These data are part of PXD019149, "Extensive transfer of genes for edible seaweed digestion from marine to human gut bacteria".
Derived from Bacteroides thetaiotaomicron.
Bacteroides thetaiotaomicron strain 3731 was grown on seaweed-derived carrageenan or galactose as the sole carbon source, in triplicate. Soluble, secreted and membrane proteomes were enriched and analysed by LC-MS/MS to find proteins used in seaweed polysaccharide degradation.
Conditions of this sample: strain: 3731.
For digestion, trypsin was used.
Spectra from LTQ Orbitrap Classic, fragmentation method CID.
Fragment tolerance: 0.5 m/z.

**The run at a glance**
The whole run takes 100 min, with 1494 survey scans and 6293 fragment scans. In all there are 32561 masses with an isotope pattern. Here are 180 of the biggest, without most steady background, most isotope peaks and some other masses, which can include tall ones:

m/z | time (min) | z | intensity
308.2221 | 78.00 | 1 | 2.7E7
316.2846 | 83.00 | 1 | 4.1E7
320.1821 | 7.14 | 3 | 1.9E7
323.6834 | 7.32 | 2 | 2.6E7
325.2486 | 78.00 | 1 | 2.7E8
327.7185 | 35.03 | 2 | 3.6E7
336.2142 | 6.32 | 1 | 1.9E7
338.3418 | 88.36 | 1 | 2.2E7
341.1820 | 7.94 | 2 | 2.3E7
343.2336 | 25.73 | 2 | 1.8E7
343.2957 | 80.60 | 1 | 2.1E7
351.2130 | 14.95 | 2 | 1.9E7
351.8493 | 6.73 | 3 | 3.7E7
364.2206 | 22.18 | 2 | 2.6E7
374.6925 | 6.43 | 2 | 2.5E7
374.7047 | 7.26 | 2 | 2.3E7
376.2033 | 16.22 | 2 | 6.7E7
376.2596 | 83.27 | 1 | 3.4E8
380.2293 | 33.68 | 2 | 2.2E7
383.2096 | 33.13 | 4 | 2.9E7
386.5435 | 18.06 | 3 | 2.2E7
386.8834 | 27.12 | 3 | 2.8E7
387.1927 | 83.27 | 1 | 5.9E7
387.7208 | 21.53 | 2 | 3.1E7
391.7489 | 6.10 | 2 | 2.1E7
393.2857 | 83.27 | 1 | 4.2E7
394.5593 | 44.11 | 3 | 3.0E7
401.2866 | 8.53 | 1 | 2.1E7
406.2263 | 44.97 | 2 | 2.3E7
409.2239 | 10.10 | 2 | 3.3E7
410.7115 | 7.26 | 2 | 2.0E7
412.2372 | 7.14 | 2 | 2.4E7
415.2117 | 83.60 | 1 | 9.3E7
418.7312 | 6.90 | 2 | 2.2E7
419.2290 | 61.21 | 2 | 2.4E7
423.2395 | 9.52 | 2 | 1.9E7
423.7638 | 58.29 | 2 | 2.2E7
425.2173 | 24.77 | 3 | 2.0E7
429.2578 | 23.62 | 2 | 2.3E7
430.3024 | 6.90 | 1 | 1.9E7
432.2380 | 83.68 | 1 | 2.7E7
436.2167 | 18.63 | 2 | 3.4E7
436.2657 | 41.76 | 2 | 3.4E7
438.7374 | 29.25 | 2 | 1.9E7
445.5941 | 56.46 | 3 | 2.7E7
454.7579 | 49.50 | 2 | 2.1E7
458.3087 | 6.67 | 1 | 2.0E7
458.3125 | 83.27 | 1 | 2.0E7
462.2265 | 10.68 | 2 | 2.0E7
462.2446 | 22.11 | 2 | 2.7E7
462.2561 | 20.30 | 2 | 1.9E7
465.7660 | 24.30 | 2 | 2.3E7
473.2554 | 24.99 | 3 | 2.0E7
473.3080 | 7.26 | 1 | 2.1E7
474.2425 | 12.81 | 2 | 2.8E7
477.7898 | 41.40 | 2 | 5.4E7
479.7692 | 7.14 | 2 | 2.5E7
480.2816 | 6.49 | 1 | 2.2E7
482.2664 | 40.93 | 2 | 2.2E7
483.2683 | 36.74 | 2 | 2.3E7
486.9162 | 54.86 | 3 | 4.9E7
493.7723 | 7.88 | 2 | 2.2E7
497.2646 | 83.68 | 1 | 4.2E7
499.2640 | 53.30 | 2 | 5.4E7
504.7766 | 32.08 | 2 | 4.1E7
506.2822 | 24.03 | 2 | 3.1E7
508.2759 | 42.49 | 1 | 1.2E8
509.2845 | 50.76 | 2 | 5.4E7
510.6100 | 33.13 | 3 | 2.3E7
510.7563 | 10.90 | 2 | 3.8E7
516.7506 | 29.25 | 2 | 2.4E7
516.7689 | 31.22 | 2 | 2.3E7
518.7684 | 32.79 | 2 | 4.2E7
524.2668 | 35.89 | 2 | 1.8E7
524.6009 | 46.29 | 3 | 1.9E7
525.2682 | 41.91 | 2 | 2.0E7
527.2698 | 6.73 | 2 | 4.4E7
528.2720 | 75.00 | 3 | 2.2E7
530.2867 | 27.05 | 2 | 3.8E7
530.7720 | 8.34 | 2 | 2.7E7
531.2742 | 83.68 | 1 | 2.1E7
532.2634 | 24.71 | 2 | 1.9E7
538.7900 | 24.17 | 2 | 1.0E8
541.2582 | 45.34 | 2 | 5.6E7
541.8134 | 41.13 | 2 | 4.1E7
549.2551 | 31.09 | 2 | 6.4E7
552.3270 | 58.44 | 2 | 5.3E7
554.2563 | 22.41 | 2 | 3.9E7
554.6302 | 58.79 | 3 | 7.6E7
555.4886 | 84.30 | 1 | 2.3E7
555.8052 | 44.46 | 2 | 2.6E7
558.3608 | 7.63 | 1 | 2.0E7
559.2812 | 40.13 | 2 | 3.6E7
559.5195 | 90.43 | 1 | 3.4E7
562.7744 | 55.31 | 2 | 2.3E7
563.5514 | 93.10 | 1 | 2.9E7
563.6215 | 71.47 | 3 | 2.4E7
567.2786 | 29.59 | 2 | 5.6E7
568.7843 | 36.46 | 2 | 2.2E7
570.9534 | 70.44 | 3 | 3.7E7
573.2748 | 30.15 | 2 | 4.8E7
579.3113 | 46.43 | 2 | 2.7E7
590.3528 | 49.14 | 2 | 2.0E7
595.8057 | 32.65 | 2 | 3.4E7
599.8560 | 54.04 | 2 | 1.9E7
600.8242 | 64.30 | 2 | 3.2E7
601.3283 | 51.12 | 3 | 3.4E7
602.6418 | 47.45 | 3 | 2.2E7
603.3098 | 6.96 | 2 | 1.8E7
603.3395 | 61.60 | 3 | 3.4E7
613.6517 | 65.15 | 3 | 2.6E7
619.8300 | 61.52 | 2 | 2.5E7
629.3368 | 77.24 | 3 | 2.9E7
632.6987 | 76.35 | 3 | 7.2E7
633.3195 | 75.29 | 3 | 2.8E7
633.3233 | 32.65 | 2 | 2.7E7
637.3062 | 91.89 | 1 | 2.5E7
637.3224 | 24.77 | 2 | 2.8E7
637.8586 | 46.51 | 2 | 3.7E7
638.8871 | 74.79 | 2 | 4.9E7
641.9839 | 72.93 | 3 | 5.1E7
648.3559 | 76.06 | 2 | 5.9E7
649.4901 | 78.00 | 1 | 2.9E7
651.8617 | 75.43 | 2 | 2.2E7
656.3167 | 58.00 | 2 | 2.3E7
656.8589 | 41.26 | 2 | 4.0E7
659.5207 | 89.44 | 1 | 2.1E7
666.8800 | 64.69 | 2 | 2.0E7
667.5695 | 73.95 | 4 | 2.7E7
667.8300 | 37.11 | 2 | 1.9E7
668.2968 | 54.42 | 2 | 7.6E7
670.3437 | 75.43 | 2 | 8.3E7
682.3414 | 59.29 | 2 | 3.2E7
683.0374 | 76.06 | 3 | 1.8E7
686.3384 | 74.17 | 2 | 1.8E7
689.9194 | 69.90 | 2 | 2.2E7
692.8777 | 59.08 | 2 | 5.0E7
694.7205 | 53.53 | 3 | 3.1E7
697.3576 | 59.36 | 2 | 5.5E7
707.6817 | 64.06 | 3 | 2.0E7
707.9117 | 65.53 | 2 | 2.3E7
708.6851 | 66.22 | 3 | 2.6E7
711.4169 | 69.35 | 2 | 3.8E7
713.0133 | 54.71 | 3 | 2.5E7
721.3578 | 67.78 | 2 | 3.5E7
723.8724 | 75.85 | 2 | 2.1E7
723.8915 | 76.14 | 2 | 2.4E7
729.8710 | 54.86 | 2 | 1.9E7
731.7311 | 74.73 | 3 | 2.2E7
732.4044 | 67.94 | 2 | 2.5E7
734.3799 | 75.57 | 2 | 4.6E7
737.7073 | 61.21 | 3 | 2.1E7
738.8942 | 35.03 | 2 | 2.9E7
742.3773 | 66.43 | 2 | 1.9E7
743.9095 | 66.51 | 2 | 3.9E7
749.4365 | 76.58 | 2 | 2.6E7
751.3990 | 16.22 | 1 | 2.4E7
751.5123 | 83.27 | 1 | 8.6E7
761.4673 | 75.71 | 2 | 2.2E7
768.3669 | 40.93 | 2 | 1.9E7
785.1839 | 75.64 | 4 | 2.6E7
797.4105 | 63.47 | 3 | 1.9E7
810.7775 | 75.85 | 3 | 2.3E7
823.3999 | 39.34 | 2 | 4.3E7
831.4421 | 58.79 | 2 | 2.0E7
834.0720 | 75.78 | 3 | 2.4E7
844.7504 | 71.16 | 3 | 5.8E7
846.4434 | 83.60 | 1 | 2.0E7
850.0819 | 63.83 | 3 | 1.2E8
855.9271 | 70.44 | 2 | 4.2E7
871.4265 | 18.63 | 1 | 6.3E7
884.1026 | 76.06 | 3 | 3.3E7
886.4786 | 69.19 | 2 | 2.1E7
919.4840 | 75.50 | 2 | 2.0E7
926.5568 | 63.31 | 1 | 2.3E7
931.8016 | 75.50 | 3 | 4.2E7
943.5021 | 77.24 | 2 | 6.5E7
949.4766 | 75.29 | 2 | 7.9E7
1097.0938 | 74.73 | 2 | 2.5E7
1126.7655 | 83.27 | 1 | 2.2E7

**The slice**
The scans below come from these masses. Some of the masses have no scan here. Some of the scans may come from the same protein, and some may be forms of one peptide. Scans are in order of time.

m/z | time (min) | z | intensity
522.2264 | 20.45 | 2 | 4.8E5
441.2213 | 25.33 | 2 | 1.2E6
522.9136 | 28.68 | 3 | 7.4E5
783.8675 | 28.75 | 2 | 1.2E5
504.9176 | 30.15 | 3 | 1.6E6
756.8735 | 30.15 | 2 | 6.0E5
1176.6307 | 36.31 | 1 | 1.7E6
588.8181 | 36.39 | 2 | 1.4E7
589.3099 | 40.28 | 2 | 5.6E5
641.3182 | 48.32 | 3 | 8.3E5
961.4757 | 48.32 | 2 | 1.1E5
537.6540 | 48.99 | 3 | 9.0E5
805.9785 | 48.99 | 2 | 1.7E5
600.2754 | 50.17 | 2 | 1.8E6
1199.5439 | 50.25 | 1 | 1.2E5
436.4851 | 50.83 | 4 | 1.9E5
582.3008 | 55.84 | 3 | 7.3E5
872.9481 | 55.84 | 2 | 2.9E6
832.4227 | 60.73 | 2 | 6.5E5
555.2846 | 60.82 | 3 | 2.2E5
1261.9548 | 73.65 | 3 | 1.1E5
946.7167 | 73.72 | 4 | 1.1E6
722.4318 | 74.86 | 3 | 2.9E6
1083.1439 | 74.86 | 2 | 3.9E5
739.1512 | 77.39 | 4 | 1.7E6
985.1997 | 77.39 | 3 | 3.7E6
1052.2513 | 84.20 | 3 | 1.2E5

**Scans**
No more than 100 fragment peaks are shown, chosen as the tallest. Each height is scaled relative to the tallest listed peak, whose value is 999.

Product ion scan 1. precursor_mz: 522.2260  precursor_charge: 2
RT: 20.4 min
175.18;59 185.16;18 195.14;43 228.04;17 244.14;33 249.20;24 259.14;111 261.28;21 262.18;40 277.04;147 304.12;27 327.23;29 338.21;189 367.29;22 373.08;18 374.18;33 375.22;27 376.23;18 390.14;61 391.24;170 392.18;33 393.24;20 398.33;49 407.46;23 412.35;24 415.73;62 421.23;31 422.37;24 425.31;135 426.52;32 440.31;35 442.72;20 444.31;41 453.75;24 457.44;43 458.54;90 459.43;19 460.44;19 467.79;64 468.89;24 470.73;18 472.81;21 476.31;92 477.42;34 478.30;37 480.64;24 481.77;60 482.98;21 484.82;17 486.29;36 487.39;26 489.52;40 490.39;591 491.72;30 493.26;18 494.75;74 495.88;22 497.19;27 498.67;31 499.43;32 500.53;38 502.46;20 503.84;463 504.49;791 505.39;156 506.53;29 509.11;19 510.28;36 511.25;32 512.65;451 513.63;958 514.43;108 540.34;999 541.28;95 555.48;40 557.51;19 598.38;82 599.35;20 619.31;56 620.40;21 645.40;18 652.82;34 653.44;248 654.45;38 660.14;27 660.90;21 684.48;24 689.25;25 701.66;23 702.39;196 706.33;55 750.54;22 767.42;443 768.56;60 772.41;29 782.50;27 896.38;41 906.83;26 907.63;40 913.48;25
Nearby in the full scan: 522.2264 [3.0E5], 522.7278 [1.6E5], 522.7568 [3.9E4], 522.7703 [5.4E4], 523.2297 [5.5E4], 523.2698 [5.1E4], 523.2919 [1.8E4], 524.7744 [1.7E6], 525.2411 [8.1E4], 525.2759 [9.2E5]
Explained peaks: 175.18 -> y1, 391.24 -> y3 or b3, 513.63 -> parent-H2O++, 653.44 -> y5 or b5
Suggested sequence: NFEDFESR, outside chance, 30%; alternatively none of these, favoured, 70%
Protein: beta-N-acetylhexosaminidase (GAN75_04875, A0A7J5K2Y1), if the peptide is right

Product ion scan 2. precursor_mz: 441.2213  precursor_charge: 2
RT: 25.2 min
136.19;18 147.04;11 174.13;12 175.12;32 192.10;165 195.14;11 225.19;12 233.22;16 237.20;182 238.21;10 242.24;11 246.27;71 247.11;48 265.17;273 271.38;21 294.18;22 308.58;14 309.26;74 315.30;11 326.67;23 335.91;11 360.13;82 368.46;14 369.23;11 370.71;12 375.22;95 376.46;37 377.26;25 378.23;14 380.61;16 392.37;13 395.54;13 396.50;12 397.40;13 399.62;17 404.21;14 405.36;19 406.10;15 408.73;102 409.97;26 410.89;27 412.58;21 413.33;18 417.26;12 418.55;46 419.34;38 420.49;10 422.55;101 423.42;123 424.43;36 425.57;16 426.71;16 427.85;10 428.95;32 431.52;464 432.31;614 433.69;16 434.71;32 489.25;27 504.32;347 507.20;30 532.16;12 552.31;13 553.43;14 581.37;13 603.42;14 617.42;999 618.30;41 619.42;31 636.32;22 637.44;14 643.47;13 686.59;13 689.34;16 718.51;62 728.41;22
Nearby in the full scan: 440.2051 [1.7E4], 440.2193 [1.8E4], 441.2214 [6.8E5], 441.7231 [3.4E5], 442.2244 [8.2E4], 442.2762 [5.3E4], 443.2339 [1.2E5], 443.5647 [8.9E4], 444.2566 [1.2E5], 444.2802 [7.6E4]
Explained peaks: 175.12 -> y1, 237.20 -> a2, 246.27 -> y2, 265.17 -> b2, 309.26 -> y5++, 360.13 -> b3-H2O or y6++, 375.22 -> y3, 432.31 -> parent-H2O++, 489.25 -> b4-H2O, 504.32 -> y4, 507.20 -> b4, 617.42 -> y5, 636.32 -> b5, 718.51 -> y6
Suggested sequence: YTIEEAR, uncertain, 50%; alternatively YTLEEAR, uncertain, 50%
Protein: beta-N-acetylhexosaminidase (GAN75_04875, A0A7J5K2Y1)

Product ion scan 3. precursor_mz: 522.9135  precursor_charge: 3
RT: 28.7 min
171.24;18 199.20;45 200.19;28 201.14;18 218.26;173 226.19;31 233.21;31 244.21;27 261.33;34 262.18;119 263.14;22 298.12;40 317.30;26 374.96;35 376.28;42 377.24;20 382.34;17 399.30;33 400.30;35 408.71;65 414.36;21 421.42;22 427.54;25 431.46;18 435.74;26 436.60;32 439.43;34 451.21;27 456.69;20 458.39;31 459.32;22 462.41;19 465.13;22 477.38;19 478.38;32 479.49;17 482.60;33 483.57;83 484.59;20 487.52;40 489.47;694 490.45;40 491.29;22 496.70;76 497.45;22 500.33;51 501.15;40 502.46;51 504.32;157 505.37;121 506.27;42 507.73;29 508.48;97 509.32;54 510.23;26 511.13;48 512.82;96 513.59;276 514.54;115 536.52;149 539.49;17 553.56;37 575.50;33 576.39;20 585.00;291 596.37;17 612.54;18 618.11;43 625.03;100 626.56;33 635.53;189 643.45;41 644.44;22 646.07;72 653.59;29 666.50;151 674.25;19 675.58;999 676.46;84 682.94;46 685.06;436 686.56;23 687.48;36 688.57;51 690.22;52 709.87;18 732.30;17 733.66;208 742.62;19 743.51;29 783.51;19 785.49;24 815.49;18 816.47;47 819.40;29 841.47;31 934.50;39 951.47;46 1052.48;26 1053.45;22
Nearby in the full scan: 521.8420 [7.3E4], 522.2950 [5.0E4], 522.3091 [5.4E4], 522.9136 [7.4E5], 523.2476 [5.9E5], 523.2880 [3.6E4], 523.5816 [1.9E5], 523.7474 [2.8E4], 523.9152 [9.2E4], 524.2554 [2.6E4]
Explained peaks: 199.20 -> b2, 218.26 -> y2, 298.12 -> b3, 399.30 -> b4, 478.38 -> b5-H2O, 489.47 -> y13+++, 536.52 -> y9++, 575.50 -> y5, 585.00 -> y10++, 635.53 -> y11++, 666.50 -> b12-H2O++, 675.58 -> b12++, 685.06 -> y12++, 733.66 -> y13++, 819.40 -> y7, 934.50 -> y8
Suggested sequence: TPVTPHDEDIEDAK, secure, 99%
Protein: Acid-resistance membrane protein (ERS852557_02025, A0A174RR07)

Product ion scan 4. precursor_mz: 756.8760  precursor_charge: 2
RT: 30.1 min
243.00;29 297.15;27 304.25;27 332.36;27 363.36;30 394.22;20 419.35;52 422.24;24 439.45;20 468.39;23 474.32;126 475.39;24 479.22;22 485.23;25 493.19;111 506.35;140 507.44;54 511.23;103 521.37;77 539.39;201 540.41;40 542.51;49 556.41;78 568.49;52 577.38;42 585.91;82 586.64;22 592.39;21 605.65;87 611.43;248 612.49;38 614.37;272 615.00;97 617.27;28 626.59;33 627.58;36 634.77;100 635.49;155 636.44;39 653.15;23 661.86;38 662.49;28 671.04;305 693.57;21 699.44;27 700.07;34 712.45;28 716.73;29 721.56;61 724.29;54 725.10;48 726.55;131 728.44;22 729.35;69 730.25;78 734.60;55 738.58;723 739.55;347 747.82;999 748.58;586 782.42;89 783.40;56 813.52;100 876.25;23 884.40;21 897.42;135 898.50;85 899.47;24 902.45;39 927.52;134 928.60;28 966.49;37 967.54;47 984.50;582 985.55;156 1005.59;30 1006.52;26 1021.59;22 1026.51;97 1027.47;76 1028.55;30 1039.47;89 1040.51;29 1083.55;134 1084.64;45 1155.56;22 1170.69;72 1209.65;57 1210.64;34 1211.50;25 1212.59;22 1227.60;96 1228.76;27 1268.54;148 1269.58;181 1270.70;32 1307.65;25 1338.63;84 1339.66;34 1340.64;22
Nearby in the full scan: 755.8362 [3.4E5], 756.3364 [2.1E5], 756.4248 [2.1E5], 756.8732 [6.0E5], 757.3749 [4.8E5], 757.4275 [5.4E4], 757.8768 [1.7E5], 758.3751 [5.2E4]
Explained peaks: 304.25 -> y2, 474.32 -> y4, 475.39 -> y4 isotope, 511.23 -> b6-H2O or b11-H2O++, 568.49 -> b7-H2O, 585.91 -> y11++, 605.65 -> b13++ or y12-H2O++, 611.43 -> y5, 612.49 -> y5 isotope, 614.37 -> y12++, 671.04 -> y13++, 726.55 -> y6, 747.82 -> parent-H2O++, 813.52 -> y7, 884.40 -> b10-H2O, 902.45 -> b10, 927.52 -> y8, 928.60 -> y8 isotope, 966.49 -> y9-H2O, 967.54 -> y9-NH3, 984.50 -> y9, 985.55 -> y9 isotope, 1021.59 -> b11-H2O, 1039.47 -> b11, 1040.51 -> b11 isotope, 1083.55 -> y10, 1084.64 -> y10 isotope, 1170.69 -> y11, 1227.60 -> y12, 1228.76 -> y12 isotope, 1338.63 -> b14, 1339.66 -> b14 isotope
Suggested sequence: ATIGSVGNSDHGLER, secure, 99%
Protein: Large ribosomal subunit protein uL2 (rplB, Q8A479)

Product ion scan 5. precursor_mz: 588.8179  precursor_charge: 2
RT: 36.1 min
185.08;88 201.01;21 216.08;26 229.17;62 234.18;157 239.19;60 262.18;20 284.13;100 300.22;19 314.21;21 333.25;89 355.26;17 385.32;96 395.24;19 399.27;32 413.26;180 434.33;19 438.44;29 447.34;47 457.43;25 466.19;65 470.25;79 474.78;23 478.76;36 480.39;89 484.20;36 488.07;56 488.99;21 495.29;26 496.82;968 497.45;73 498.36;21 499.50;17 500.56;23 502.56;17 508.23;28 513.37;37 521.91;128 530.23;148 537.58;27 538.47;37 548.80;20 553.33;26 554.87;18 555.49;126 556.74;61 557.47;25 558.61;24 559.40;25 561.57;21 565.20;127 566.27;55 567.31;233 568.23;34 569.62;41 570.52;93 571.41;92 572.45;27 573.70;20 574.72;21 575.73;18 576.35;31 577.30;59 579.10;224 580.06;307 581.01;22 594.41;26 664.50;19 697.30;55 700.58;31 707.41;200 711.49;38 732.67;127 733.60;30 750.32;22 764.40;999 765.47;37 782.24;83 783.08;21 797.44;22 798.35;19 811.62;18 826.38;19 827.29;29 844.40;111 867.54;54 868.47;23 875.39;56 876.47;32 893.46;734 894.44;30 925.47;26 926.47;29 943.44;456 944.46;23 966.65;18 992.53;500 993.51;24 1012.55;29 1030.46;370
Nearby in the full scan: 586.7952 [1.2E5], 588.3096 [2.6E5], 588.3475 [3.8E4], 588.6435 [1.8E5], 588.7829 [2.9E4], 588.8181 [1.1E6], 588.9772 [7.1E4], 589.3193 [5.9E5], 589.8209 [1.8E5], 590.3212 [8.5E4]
Explained peaks: 185.08 -> b2, 234.18 -> y2, 284.13 -> b3, 333.25 -> y3, 385.32 -> a4, 395.24 -> b4-H2O, 413.26 -> b4, 470.25 -> b5, 480.39 -> y4, 496.82 -> y9++, 576.35 -> y5-H2O, 577.30 -> y5-NH3, 580.06 -> parent-H2O++, 707.41 -> y6, 764.40 -> y7, 765.47 -> y7 isotope, 826.38 -> b8-H2O, 844.40 -> b8, 893.46 -> y8, 894.44 -> y8 isotope, 925.47 -> b9-H2O, 926.47 -> b9-NH3, 943.44 -> b9, 944.46 -> b9 isotope, 992.53 -> y9, 993.51 -> y9 isotope, 1012.55 -> b10-H2O, 1030.46 -> b10
Suggested sequence: AIVEGINM[Oxidation]VSK, secure, 99%
Protein: Large ribosomal subunit protein uL24 (rplX, Q8A487)

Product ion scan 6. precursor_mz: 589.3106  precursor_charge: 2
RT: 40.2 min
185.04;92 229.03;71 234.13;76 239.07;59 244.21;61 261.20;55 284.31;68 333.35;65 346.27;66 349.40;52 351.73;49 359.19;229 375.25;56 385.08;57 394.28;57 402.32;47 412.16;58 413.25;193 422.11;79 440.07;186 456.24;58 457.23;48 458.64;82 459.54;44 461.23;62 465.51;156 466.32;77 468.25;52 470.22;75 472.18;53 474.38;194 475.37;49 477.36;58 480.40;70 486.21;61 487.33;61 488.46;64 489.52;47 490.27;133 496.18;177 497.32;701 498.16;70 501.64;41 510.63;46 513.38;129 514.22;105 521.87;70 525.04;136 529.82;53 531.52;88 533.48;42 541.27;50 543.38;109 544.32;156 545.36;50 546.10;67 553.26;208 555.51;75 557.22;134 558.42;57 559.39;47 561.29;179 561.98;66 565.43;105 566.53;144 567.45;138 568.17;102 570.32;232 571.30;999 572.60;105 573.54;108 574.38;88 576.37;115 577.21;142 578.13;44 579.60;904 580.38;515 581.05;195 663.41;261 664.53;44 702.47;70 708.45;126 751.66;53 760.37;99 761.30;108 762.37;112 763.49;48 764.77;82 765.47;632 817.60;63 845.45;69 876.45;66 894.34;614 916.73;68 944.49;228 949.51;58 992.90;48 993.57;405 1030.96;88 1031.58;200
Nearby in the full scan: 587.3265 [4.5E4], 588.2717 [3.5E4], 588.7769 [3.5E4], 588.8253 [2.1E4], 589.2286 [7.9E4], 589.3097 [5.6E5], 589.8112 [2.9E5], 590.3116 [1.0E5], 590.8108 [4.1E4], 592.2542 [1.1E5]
Compared with scan 5, this peptide measures about 0.99 Da heavier. Shared peaks include that scan's b2, b3, b4, b5, y2, y3, y4 and y9++.
Explained peaks: 185.04 -> b2, 234.13 -> y2, 284.31 -> b3, 333.35 -> y3, 413.25 -> b4, 470.22 -> b5, 480.40 -> y4, 497.32 -> y9++, 565.43 -> b6-H2O, 708.45 -> y6, 765.47 -> y7, 845.45 -> b8, 876.45 -> y8-H2O, 894.34 -> y8, 944.49 -> b9, 993.57 -> y9, 1031.58 -> b10
Suggested sequence: AIVEGIN[Deamidated]M[Oxidation]VSK, probable, 95%
Protein: Large ribosomal subunit protein uL24 (rplX, Q8A487)

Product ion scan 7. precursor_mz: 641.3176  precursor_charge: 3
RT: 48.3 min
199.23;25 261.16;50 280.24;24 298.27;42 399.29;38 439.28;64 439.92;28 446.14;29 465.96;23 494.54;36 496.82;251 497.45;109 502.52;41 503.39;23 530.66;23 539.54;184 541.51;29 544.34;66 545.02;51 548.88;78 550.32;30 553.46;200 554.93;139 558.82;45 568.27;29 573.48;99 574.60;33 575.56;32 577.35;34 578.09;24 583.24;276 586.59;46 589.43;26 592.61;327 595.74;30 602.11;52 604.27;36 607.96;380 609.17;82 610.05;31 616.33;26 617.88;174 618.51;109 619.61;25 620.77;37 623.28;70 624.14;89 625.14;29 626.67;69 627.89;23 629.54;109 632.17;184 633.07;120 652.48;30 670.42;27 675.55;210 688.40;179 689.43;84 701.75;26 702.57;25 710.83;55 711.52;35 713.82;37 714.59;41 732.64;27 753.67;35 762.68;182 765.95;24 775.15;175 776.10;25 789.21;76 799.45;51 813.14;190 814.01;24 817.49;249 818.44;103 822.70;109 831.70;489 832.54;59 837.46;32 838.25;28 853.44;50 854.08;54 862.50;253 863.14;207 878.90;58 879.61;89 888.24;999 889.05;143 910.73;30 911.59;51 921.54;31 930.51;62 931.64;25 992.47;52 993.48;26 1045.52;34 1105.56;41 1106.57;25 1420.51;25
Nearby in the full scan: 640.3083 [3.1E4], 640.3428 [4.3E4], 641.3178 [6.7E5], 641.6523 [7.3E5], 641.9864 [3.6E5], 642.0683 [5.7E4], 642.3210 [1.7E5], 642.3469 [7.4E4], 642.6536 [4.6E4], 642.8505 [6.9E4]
Compared with scan 3, the neutral mass is about 355.21 Da heavier. The peaks in common include scan 3's b2, b3, b4 and b12++. Moved by the same mass, divided by the ion's charge: scan 3's y2 to 573.48 (y5 here), y5 to 930.51 (y8 here), y9++ to 713.82 (y12++ here), y10++ to 762.68 (y13++ here), y11++ to 813.14 (y14++ here).
Explained peaks: 199.23 -> b2, 261.16 -> y2, 280.24 -> b3-H2O, 298.27 -> b3, 399.29 -> b4, 439.28 -> b8++, 465.96 -> y8++, 496.82 -> b9++, 553.46 -> b10++, 554.93 -> b15+++, 573.48 -> y5, 574.60 -> y5 isotope, 592.61 -> b16+++, 607.96 -> y16+++, 617.88 -> b11++, 670.42 -> y6-H2O, 675.55 -> b12++, 688.40 -> y6, 689.43 -> y6 isotope, 710.83 -> b13++, 713.82 -> y12++, 762.68 -> y13++, 775.15 -> b14++, 799.45 -> y7-H2O, 813.14 -> y14++, 817.49 -> y7, 818.44 -> y7 isotope, 822.70 -> b15-H2O++, 831.70 -> b15++, 862.50 -> y15++, 888.24 -> b16++, 930.51 -> y8, 931.64 -> y8 isotope, 992.47 -> b9, 993.48 -> b9 isotope, 1045.52 -> y9, 1105.56 -> b10, 1106.57 -> b10 isotope, 1420.51 -> b13
Suggested sequence: TPVTPHDEDIEDAKIIE, secure, 99%
Protein: Acid-resistance membrane protein (ERS852557_02025, A0A174RR07)

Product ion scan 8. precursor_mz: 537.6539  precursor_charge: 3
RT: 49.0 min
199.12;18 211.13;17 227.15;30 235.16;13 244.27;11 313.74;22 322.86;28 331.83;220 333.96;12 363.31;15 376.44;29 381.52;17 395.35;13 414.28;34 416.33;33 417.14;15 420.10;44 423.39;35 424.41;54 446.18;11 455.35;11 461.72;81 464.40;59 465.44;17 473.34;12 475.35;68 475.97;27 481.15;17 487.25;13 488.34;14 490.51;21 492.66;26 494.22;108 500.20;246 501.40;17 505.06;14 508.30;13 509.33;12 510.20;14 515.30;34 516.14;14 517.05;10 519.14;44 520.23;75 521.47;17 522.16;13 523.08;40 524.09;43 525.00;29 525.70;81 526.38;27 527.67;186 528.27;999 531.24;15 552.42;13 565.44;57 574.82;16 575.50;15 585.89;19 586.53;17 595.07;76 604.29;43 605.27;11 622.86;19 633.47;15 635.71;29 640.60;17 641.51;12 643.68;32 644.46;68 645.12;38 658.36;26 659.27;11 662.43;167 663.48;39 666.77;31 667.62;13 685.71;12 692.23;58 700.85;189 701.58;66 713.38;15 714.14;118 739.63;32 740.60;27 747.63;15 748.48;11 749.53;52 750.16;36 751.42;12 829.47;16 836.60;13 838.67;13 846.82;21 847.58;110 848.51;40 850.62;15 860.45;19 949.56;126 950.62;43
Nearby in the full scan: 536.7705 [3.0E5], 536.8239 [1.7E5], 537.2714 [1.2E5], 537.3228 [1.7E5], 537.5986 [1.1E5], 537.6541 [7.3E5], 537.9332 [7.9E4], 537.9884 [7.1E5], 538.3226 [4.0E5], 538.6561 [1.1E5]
Explained peaks: 331.83 -> y6++, 423.39 -> b4, 464.40 -> y4, 465.44 -> y4 isotope, 494.22 -> y14-H2O+++, 500.20 -> y14+++, 524.09 -> b10++, 595.07 -> y11++, 662.43 -> y6, 663.48 -> y6 isotope, 700.85 -> y13++, 749.53 -> y14++, 949.56 -> b9, 950.62 -> b9 isotope
Suggested sequence: LPLVLKGEVPTTTSR, secure, 99%
Protein: DUF3244 domain-containing protein (DW780_00715, A0A0P0ETU4)

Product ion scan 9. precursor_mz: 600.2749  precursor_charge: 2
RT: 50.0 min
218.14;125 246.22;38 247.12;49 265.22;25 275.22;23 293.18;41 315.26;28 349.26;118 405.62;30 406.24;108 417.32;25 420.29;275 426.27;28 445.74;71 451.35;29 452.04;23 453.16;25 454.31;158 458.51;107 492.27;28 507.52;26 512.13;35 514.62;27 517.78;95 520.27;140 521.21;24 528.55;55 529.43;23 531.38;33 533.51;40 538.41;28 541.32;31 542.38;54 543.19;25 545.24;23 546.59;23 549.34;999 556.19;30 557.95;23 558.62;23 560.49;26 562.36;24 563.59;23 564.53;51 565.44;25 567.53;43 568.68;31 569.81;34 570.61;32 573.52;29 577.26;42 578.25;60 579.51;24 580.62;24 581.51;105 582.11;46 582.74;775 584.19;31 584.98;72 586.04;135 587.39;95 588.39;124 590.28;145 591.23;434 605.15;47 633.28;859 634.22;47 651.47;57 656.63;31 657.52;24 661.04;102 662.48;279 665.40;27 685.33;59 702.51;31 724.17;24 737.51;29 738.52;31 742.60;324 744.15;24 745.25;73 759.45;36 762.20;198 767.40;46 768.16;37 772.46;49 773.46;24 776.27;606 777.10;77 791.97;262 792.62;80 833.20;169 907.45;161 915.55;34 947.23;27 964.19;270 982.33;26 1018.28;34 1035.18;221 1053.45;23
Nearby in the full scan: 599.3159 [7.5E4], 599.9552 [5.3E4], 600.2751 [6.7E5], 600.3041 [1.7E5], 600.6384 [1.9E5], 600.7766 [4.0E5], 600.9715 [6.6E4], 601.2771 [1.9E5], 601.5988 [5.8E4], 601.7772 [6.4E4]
Explained peaks: 218.14 -> y2, 265.22 -> a2, 293.18 -> b2, 349.26 -> y3, 406.24 -> b3-H2O, 420.29 -> y4, 454.31 -> y8++, 520.27 -> b4-H2O, 531.38 -> y5-H2O, 549.34 -> y5, 591.23 -> parent-H2O++, 633.28 -> b5-H2O, 662.48 -> y6, 759.45 -> y7-NH3, 776.27 -> y7, 777.10 -> y7 isotope, 907.45 -> y8, 1053.45 -> b9
Suggested sequence: EYMNIEAMAK, secure, 99%
Protein: OmpA family protein (BatF92_16560, A0A0P0FMW7)

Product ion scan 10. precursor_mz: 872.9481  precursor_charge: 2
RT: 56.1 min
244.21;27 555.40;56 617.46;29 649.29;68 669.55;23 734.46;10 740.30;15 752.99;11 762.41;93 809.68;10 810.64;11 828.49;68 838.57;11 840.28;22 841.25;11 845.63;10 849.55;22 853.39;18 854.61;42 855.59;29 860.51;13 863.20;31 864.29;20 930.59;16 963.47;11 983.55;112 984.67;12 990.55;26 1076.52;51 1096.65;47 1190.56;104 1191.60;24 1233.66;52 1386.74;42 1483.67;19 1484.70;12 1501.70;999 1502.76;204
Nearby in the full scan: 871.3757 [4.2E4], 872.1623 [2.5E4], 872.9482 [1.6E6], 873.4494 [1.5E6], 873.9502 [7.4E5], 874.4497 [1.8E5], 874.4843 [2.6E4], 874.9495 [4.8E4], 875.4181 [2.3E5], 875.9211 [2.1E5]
Explained peaks: 244.21 -> y2, 555.40 -> y5, 617.46 -> y11++, 649.29 -> b6, 669.55 -> y6, 762.41 -> b7, 849.55 -> b8, 963.47 -> b9, 983.55 -> y9, 984.67 -> y9 isotope, 1076.52 -> b10, 1096.65 -> y10, 1190.56 -> b11, 1191.60 -> b11 isotope, 1233.66 -> y11, 1386.74 -> b13, 1501.70 -> b14, 1502.76 -> b14 isotope
Suggested sequence: [Gln->pyro-Glu]-QEASIHISNLNPVDPK, secure, 99%
Protein: Large ribosomal subunit protein uL24 (rplX, Q8A487)

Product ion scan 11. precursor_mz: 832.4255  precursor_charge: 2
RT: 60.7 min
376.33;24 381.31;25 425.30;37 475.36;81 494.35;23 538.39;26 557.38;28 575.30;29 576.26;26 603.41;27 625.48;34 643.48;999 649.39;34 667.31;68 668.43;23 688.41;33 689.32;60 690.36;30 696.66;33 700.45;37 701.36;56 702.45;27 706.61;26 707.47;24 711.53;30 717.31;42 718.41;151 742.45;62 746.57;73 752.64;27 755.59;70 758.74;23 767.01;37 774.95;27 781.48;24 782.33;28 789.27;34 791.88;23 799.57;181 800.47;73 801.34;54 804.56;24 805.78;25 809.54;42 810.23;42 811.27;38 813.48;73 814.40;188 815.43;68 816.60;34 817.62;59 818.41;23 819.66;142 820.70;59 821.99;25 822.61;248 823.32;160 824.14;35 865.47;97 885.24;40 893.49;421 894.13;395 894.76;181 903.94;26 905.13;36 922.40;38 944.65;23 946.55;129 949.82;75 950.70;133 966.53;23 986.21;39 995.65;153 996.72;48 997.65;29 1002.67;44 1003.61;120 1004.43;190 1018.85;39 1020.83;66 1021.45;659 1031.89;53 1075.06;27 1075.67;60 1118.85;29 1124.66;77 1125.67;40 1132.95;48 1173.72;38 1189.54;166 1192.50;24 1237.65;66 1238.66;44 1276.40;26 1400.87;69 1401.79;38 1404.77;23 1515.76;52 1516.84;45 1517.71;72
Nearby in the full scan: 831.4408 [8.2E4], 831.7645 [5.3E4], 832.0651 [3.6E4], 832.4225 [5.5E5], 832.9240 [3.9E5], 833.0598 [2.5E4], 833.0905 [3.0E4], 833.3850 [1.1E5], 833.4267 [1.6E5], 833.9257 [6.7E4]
Explained peaks: 376.33 -> b3, 475.36 -> y4 or b4, 625.48 -> y6-H2O, 643.48 -> y6, 700.45 -> b6-H2O, 701.36 -> b6-NH3, 702.45 -> b6-NH3 isotope, 718.41 -> b6, 742.45 -> y7, 781.48 -> y8-H2O, 799.57 -> y8, 800.47 -> y8 isotope, 823.32 -> parent-H2O++, 865.47 -> b7, 922.40 -> b8, 946.55 -> y9, 1003.61 -> b9-H2O, 1004.43 -> b9-NH3, 1021.45 -> b9, 1075.67 -> y10, 1189.54 -> b11, 1404.77 -> b13, 1517.71 -> b14
Suggested sequence: DLM[Oxidation]VNEFGVPASQLK, secure, 99%
Protein: OmpA family protein (BatF92_16560, A0A0P0FMW7)

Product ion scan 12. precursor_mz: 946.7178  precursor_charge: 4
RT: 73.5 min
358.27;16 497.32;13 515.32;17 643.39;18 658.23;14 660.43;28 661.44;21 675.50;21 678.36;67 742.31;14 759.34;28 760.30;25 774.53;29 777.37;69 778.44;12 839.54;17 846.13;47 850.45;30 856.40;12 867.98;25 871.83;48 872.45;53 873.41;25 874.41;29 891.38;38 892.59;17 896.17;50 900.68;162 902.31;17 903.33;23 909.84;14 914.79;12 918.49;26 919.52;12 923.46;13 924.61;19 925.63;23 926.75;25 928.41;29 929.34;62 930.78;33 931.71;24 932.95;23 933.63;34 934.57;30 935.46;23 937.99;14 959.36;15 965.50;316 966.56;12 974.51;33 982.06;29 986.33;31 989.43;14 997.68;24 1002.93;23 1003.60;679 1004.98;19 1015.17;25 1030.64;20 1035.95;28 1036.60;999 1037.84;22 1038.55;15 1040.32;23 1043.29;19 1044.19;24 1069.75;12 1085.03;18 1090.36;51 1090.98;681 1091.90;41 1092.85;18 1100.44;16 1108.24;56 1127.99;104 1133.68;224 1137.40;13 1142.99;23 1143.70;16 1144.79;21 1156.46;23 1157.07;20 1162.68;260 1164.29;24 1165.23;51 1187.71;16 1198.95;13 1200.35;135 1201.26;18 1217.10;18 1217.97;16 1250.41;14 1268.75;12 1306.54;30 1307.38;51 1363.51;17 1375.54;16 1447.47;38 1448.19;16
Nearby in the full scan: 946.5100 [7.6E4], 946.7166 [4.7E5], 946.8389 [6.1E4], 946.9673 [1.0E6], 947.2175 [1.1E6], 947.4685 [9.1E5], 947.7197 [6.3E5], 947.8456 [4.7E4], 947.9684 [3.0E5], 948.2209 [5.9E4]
Explained peaks: 678.36 -> b6, 759.34 -> b7-H2O, 777.37 -> b7, 778.44 -> b7 isotope, 874.41 -> b8-NH3, 891.38 -> b8, 965.50 -> y26+++, 1003.60 -> y27+++, 1036.60 -> y28+++, 1090.98 -> y29+++, 1108.24 -> y19++, 1133.68 -> y30+++, 1162.68 -> y31+++, 1200.35 -> y21++, 1306.54 -> y23++, 1447.47 -> y26++
Suggested sequence: GELSQYVNPAINVAIEDGHVTLTENEKEM[Oxidation]IDNPK, probable, 95%
Protein: Large ribosomal subunit protein uL6 (rplF, Q8A491)

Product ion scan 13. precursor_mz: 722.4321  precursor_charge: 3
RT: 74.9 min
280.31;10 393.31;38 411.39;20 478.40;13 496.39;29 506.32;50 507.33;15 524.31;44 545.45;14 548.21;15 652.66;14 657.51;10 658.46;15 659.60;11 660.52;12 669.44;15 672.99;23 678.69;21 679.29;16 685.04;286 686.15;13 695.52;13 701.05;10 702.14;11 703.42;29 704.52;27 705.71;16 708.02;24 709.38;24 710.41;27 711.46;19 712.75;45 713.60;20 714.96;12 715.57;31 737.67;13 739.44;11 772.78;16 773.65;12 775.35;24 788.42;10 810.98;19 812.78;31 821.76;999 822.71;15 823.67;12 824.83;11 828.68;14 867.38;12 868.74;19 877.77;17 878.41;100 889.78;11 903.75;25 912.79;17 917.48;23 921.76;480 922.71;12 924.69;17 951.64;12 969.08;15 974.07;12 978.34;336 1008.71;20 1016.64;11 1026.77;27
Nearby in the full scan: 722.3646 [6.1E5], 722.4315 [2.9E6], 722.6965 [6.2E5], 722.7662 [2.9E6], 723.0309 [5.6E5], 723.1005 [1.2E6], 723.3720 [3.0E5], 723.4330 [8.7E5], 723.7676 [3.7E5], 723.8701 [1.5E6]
Explained peaks: 393.31 -> b4-H2O, 496.39 -> a5, 506.32 -> b5-H2O, 507.33 -> b5-H2O isotope, 524.31 -> b5, 685.04 -> y20+++, 775.35 -> y7, 821.76 -> y16++, 878.41 -> y17++, 921.76 -> y18++, 978.34 -> y19++, 1026.77 -> y20++
Suggested sequence: LPISIPAGVTVTLKDDVVTVK, secure, 99%
Protein: Large ribosomal subunit protein uL6 (rplF, Q8A491)

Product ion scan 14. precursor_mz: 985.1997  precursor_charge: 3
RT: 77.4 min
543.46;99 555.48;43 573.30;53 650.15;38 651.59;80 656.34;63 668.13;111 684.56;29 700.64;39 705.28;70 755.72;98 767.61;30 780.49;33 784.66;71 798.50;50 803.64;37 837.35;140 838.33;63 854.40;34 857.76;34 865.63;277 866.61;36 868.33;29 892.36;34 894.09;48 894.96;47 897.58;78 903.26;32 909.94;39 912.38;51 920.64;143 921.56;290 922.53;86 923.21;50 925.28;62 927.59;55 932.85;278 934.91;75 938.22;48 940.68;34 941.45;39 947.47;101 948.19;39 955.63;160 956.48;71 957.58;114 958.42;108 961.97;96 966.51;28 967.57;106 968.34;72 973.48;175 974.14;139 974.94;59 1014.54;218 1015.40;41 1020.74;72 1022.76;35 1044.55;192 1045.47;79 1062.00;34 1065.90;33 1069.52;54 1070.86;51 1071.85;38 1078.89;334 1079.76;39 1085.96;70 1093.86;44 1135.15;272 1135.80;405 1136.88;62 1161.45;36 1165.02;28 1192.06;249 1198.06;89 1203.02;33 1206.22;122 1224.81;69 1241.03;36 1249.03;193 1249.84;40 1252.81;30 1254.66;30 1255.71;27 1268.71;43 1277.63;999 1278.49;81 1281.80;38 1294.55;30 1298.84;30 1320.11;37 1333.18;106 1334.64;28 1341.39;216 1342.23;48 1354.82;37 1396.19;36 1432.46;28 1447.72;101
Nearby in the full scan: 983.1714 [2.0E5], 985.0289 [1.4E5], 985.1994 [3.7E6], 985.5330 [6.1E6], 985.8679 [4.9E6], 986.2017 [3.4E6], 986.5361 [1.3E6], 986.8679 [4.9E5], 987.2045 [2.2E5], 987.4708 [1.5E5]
Explained peaks: 543.46 -> y5, 656.34 -> y6, 755.72 -> y13++, 798.50 -> b8, 837.35 -> y14++, 865.63 -> y15++, 897.58 -> y8, 927.59 -> b9, 932.85 -> y25+++, 955.63 -> b18++, 957.58 -> y17++, 1014.54 -> y18++, 1044.55 -> y9, 1045.47 -> y9 isotope, 1078.89 -> y19++, 1135.15 -> y20++, 1192.06 -> y21++, 1206.22 -> b22++, 1249.03 -> y22++, 1277.63 -> y23++, 1341.39 -> y24++
Suggested sequence: ASNQGNIIELALGYTHNIFIQLPAEVK, secure, 99%
Protein: Large ribosomal subunit protein uL6 (rplF, Q8A491)

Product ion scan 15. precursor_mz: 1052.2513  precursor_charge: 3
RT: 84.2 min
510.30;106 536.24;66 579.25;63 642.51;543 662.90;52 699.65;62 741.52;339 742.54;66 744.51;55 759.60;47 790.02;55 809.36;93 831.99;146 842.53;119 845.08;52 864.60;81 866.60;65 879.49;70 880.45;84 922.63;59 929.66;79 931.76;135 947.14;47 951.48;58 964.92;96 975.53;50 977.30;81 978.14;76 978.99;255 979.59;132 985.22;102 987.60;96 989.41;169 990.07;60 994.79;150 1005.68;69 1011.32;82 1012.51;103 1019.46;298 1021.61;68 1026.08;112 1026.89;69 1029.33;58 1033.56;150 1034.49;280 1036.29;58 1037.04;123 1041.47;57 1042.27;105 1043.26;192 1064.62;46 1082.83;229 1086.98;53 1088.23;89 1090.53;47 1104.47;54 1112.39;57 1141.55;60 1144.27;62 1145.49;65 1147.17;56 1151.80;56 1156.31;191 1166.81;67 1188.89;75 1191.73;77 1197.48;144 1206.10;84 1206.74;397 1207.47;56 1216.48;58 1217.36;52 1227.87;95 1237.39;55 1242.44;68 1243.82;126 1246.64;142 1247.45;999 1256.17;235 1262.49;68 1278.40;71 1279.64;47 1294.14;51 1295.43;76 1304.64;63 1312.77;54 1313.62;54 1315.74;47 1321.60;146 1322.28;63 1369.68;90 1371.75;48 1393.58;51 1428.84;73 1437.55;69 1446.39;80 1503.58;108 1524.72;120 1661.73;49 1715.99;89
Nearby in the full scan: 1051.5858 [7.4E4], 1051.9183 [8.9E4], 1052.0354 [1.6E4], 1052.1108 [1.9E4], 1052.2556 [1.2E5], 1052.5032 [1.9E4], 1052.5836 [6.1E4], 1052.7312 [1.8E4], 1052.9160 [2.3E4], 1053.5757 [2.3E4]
Explained peaks: 510.30 -> b5, 642.51 -> y6, 741.52 -> y7, 742.54 -> y7 isotope, 842.53 -> y8, 989.41 -> y9, 1026.08 -> b20++, 1064.62 -> b11, 1082.83 -> b21++, 1151.80 -> b12, 1156.31 -> b22++, 1206.74 -> b23++, 1247.45 -> b24-H2O++, 1256.17 -> b24++, 1322.28 -> y25++
Suggested sequence: SIPVIPISASVSTDDNIVEIIFTVPLGEVK at M+2, probable, 90%
Protein: DUF3244 domain-containing protein (DW780_00715, A0A0P0ETU4)

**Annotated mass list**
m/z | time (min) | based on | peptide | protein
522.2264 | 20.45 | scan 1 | NFEDFESR (only a guess) | beta-N-acetylhexosaminidase (A0A7J5K2Y1), if the peptide is right
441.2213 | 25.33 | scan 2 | YTIEEAR (I or L uncertain) | beta-N-acetylhexosaminidase (A0A7J5K2Y1)
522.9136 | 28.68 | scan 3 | TPVTPHDEDIEDAK | Acid-resistance membrane protein (A0A174RR07)
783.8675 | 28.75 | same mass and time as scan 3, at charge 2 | TPVTPHDEDIEDAK | Acid-resistance membrane protein (A0A174RR07)
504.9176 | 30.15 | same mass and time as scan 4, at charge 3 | ATIGSVGNSDHGLER | rplB
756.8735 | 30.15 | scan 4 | ATIGSVGNSDHGLER | rplB
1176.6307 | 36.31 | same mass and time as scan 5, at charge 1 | AIVEGINM[Oxidation]VSK | rplX
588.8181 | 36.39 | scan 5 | AIVEGINM[Oxidation]VSK | rplX
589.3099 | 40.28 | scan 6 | AIVEGIN[Deamidated]M[Oxidation]VSK | rplX
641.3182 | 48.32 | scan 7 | TPVTPHDEDIEDAKIIE | Acid-resistance membrane protein (A0A174RR07)
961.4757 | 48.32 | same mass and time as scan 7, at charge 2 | TPVTPHDEDIEDAKIIE | Acid-resistance membrane protein (A0A174RR07)
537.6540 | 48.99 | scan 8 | LPLVLKGEVPTTTSR | DUF3244 domain-containing protein (A0A0P0ETU4)
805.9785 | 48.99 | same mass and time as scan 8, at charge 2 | LPLVLKGEVPTTTSR | DUF3244 domain-containing protein (A0A0P0ETU4)
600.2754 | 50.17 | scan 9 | EYMNIEAMAK | OmpA family protein (A0A0P0FMW7)
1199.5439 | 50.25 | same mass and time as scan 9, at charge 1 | EYMNIEAMAK | OmpA family protein (A0A0P0FMW7)
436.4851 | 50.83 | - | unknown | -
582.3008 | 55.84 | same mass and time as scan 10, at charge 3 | [Gln->pyro-Glu]-QEASIHISNLNPVDPK | rplX
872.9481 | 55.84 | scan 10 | [Gln->pyro-Glu]-QEASIHISNLNPVDPK | rplX
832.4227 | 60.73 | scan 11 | DLM[Oxidation]VNEFGVPASQLK | OmpA family protein (A0A0P0FMW7)
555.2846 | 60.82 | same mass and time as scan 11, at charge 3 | DLM[Oxidation]VNEFGVPASQLK | OmpA family protein (A0A0P0FMW7)
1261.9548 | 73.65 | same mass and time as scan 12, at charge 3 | GELSQYVNPAINVAIEDGHVTLTENEKEM[Oxidation]IDNPK | rplF
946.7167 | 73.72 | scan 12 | GELSQYVNPAINVAIEDGHVTLTENEKEM[Oxidation]IDNPK | rplF
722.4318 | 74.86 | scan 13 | LPISIPAGVTVTLKDDVVTVK | rplF
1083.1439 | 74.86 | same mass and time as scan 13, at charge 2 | LPISIPAGVTVTLKDDVVTVK | rplF
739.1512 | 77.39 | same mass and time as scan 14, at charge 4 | ASNQGNIIELALGYTHNIFIQLPAEVK | rplF
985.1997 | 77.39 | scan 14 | ASNQGNIIELALGYTHNIFIQLPAEVK | rplF
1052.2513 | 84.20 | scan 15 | SIPVIPISASVSTDDNIVEIIFTVPLGEVK at M+2 | DUF3244 domain-containing protein (A0A0P0ETU4)

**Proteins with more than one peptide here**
- Scans 3 and 7: 2 peptides of Acid-resistance membrane protein (ERS852557_02025, A0A174RR07). These scans cover residues 176-192 of its 192 residues.
- Scans 5, 6 and 10: 2 peptides of Large ribosomal subunit protein uL24 (rplX, Q8A487). These scans cover residues 36-46 and 62-77 of its 105 residues.
- Scans 8 and 15: 2 peptides of DUF3244 domain-containing protein (DW780_00715, A0A0P0ETU4). These scans cover residues 32-76 of its 127 residues.
- Scans 9 and 11: 2 peptides of OmpA family protein (BatF92_16560, A0A0P0FMW7). These scans cover residues 294-303 and 342-356 of its 381 residues.
- Scans 12, 13 and 14: 3 peptides of Large ribosomal subunit protein uL6 (rplF, Q8A491). These scans cover residues 7-27, 31-64 and 101-127 of its 189 residues.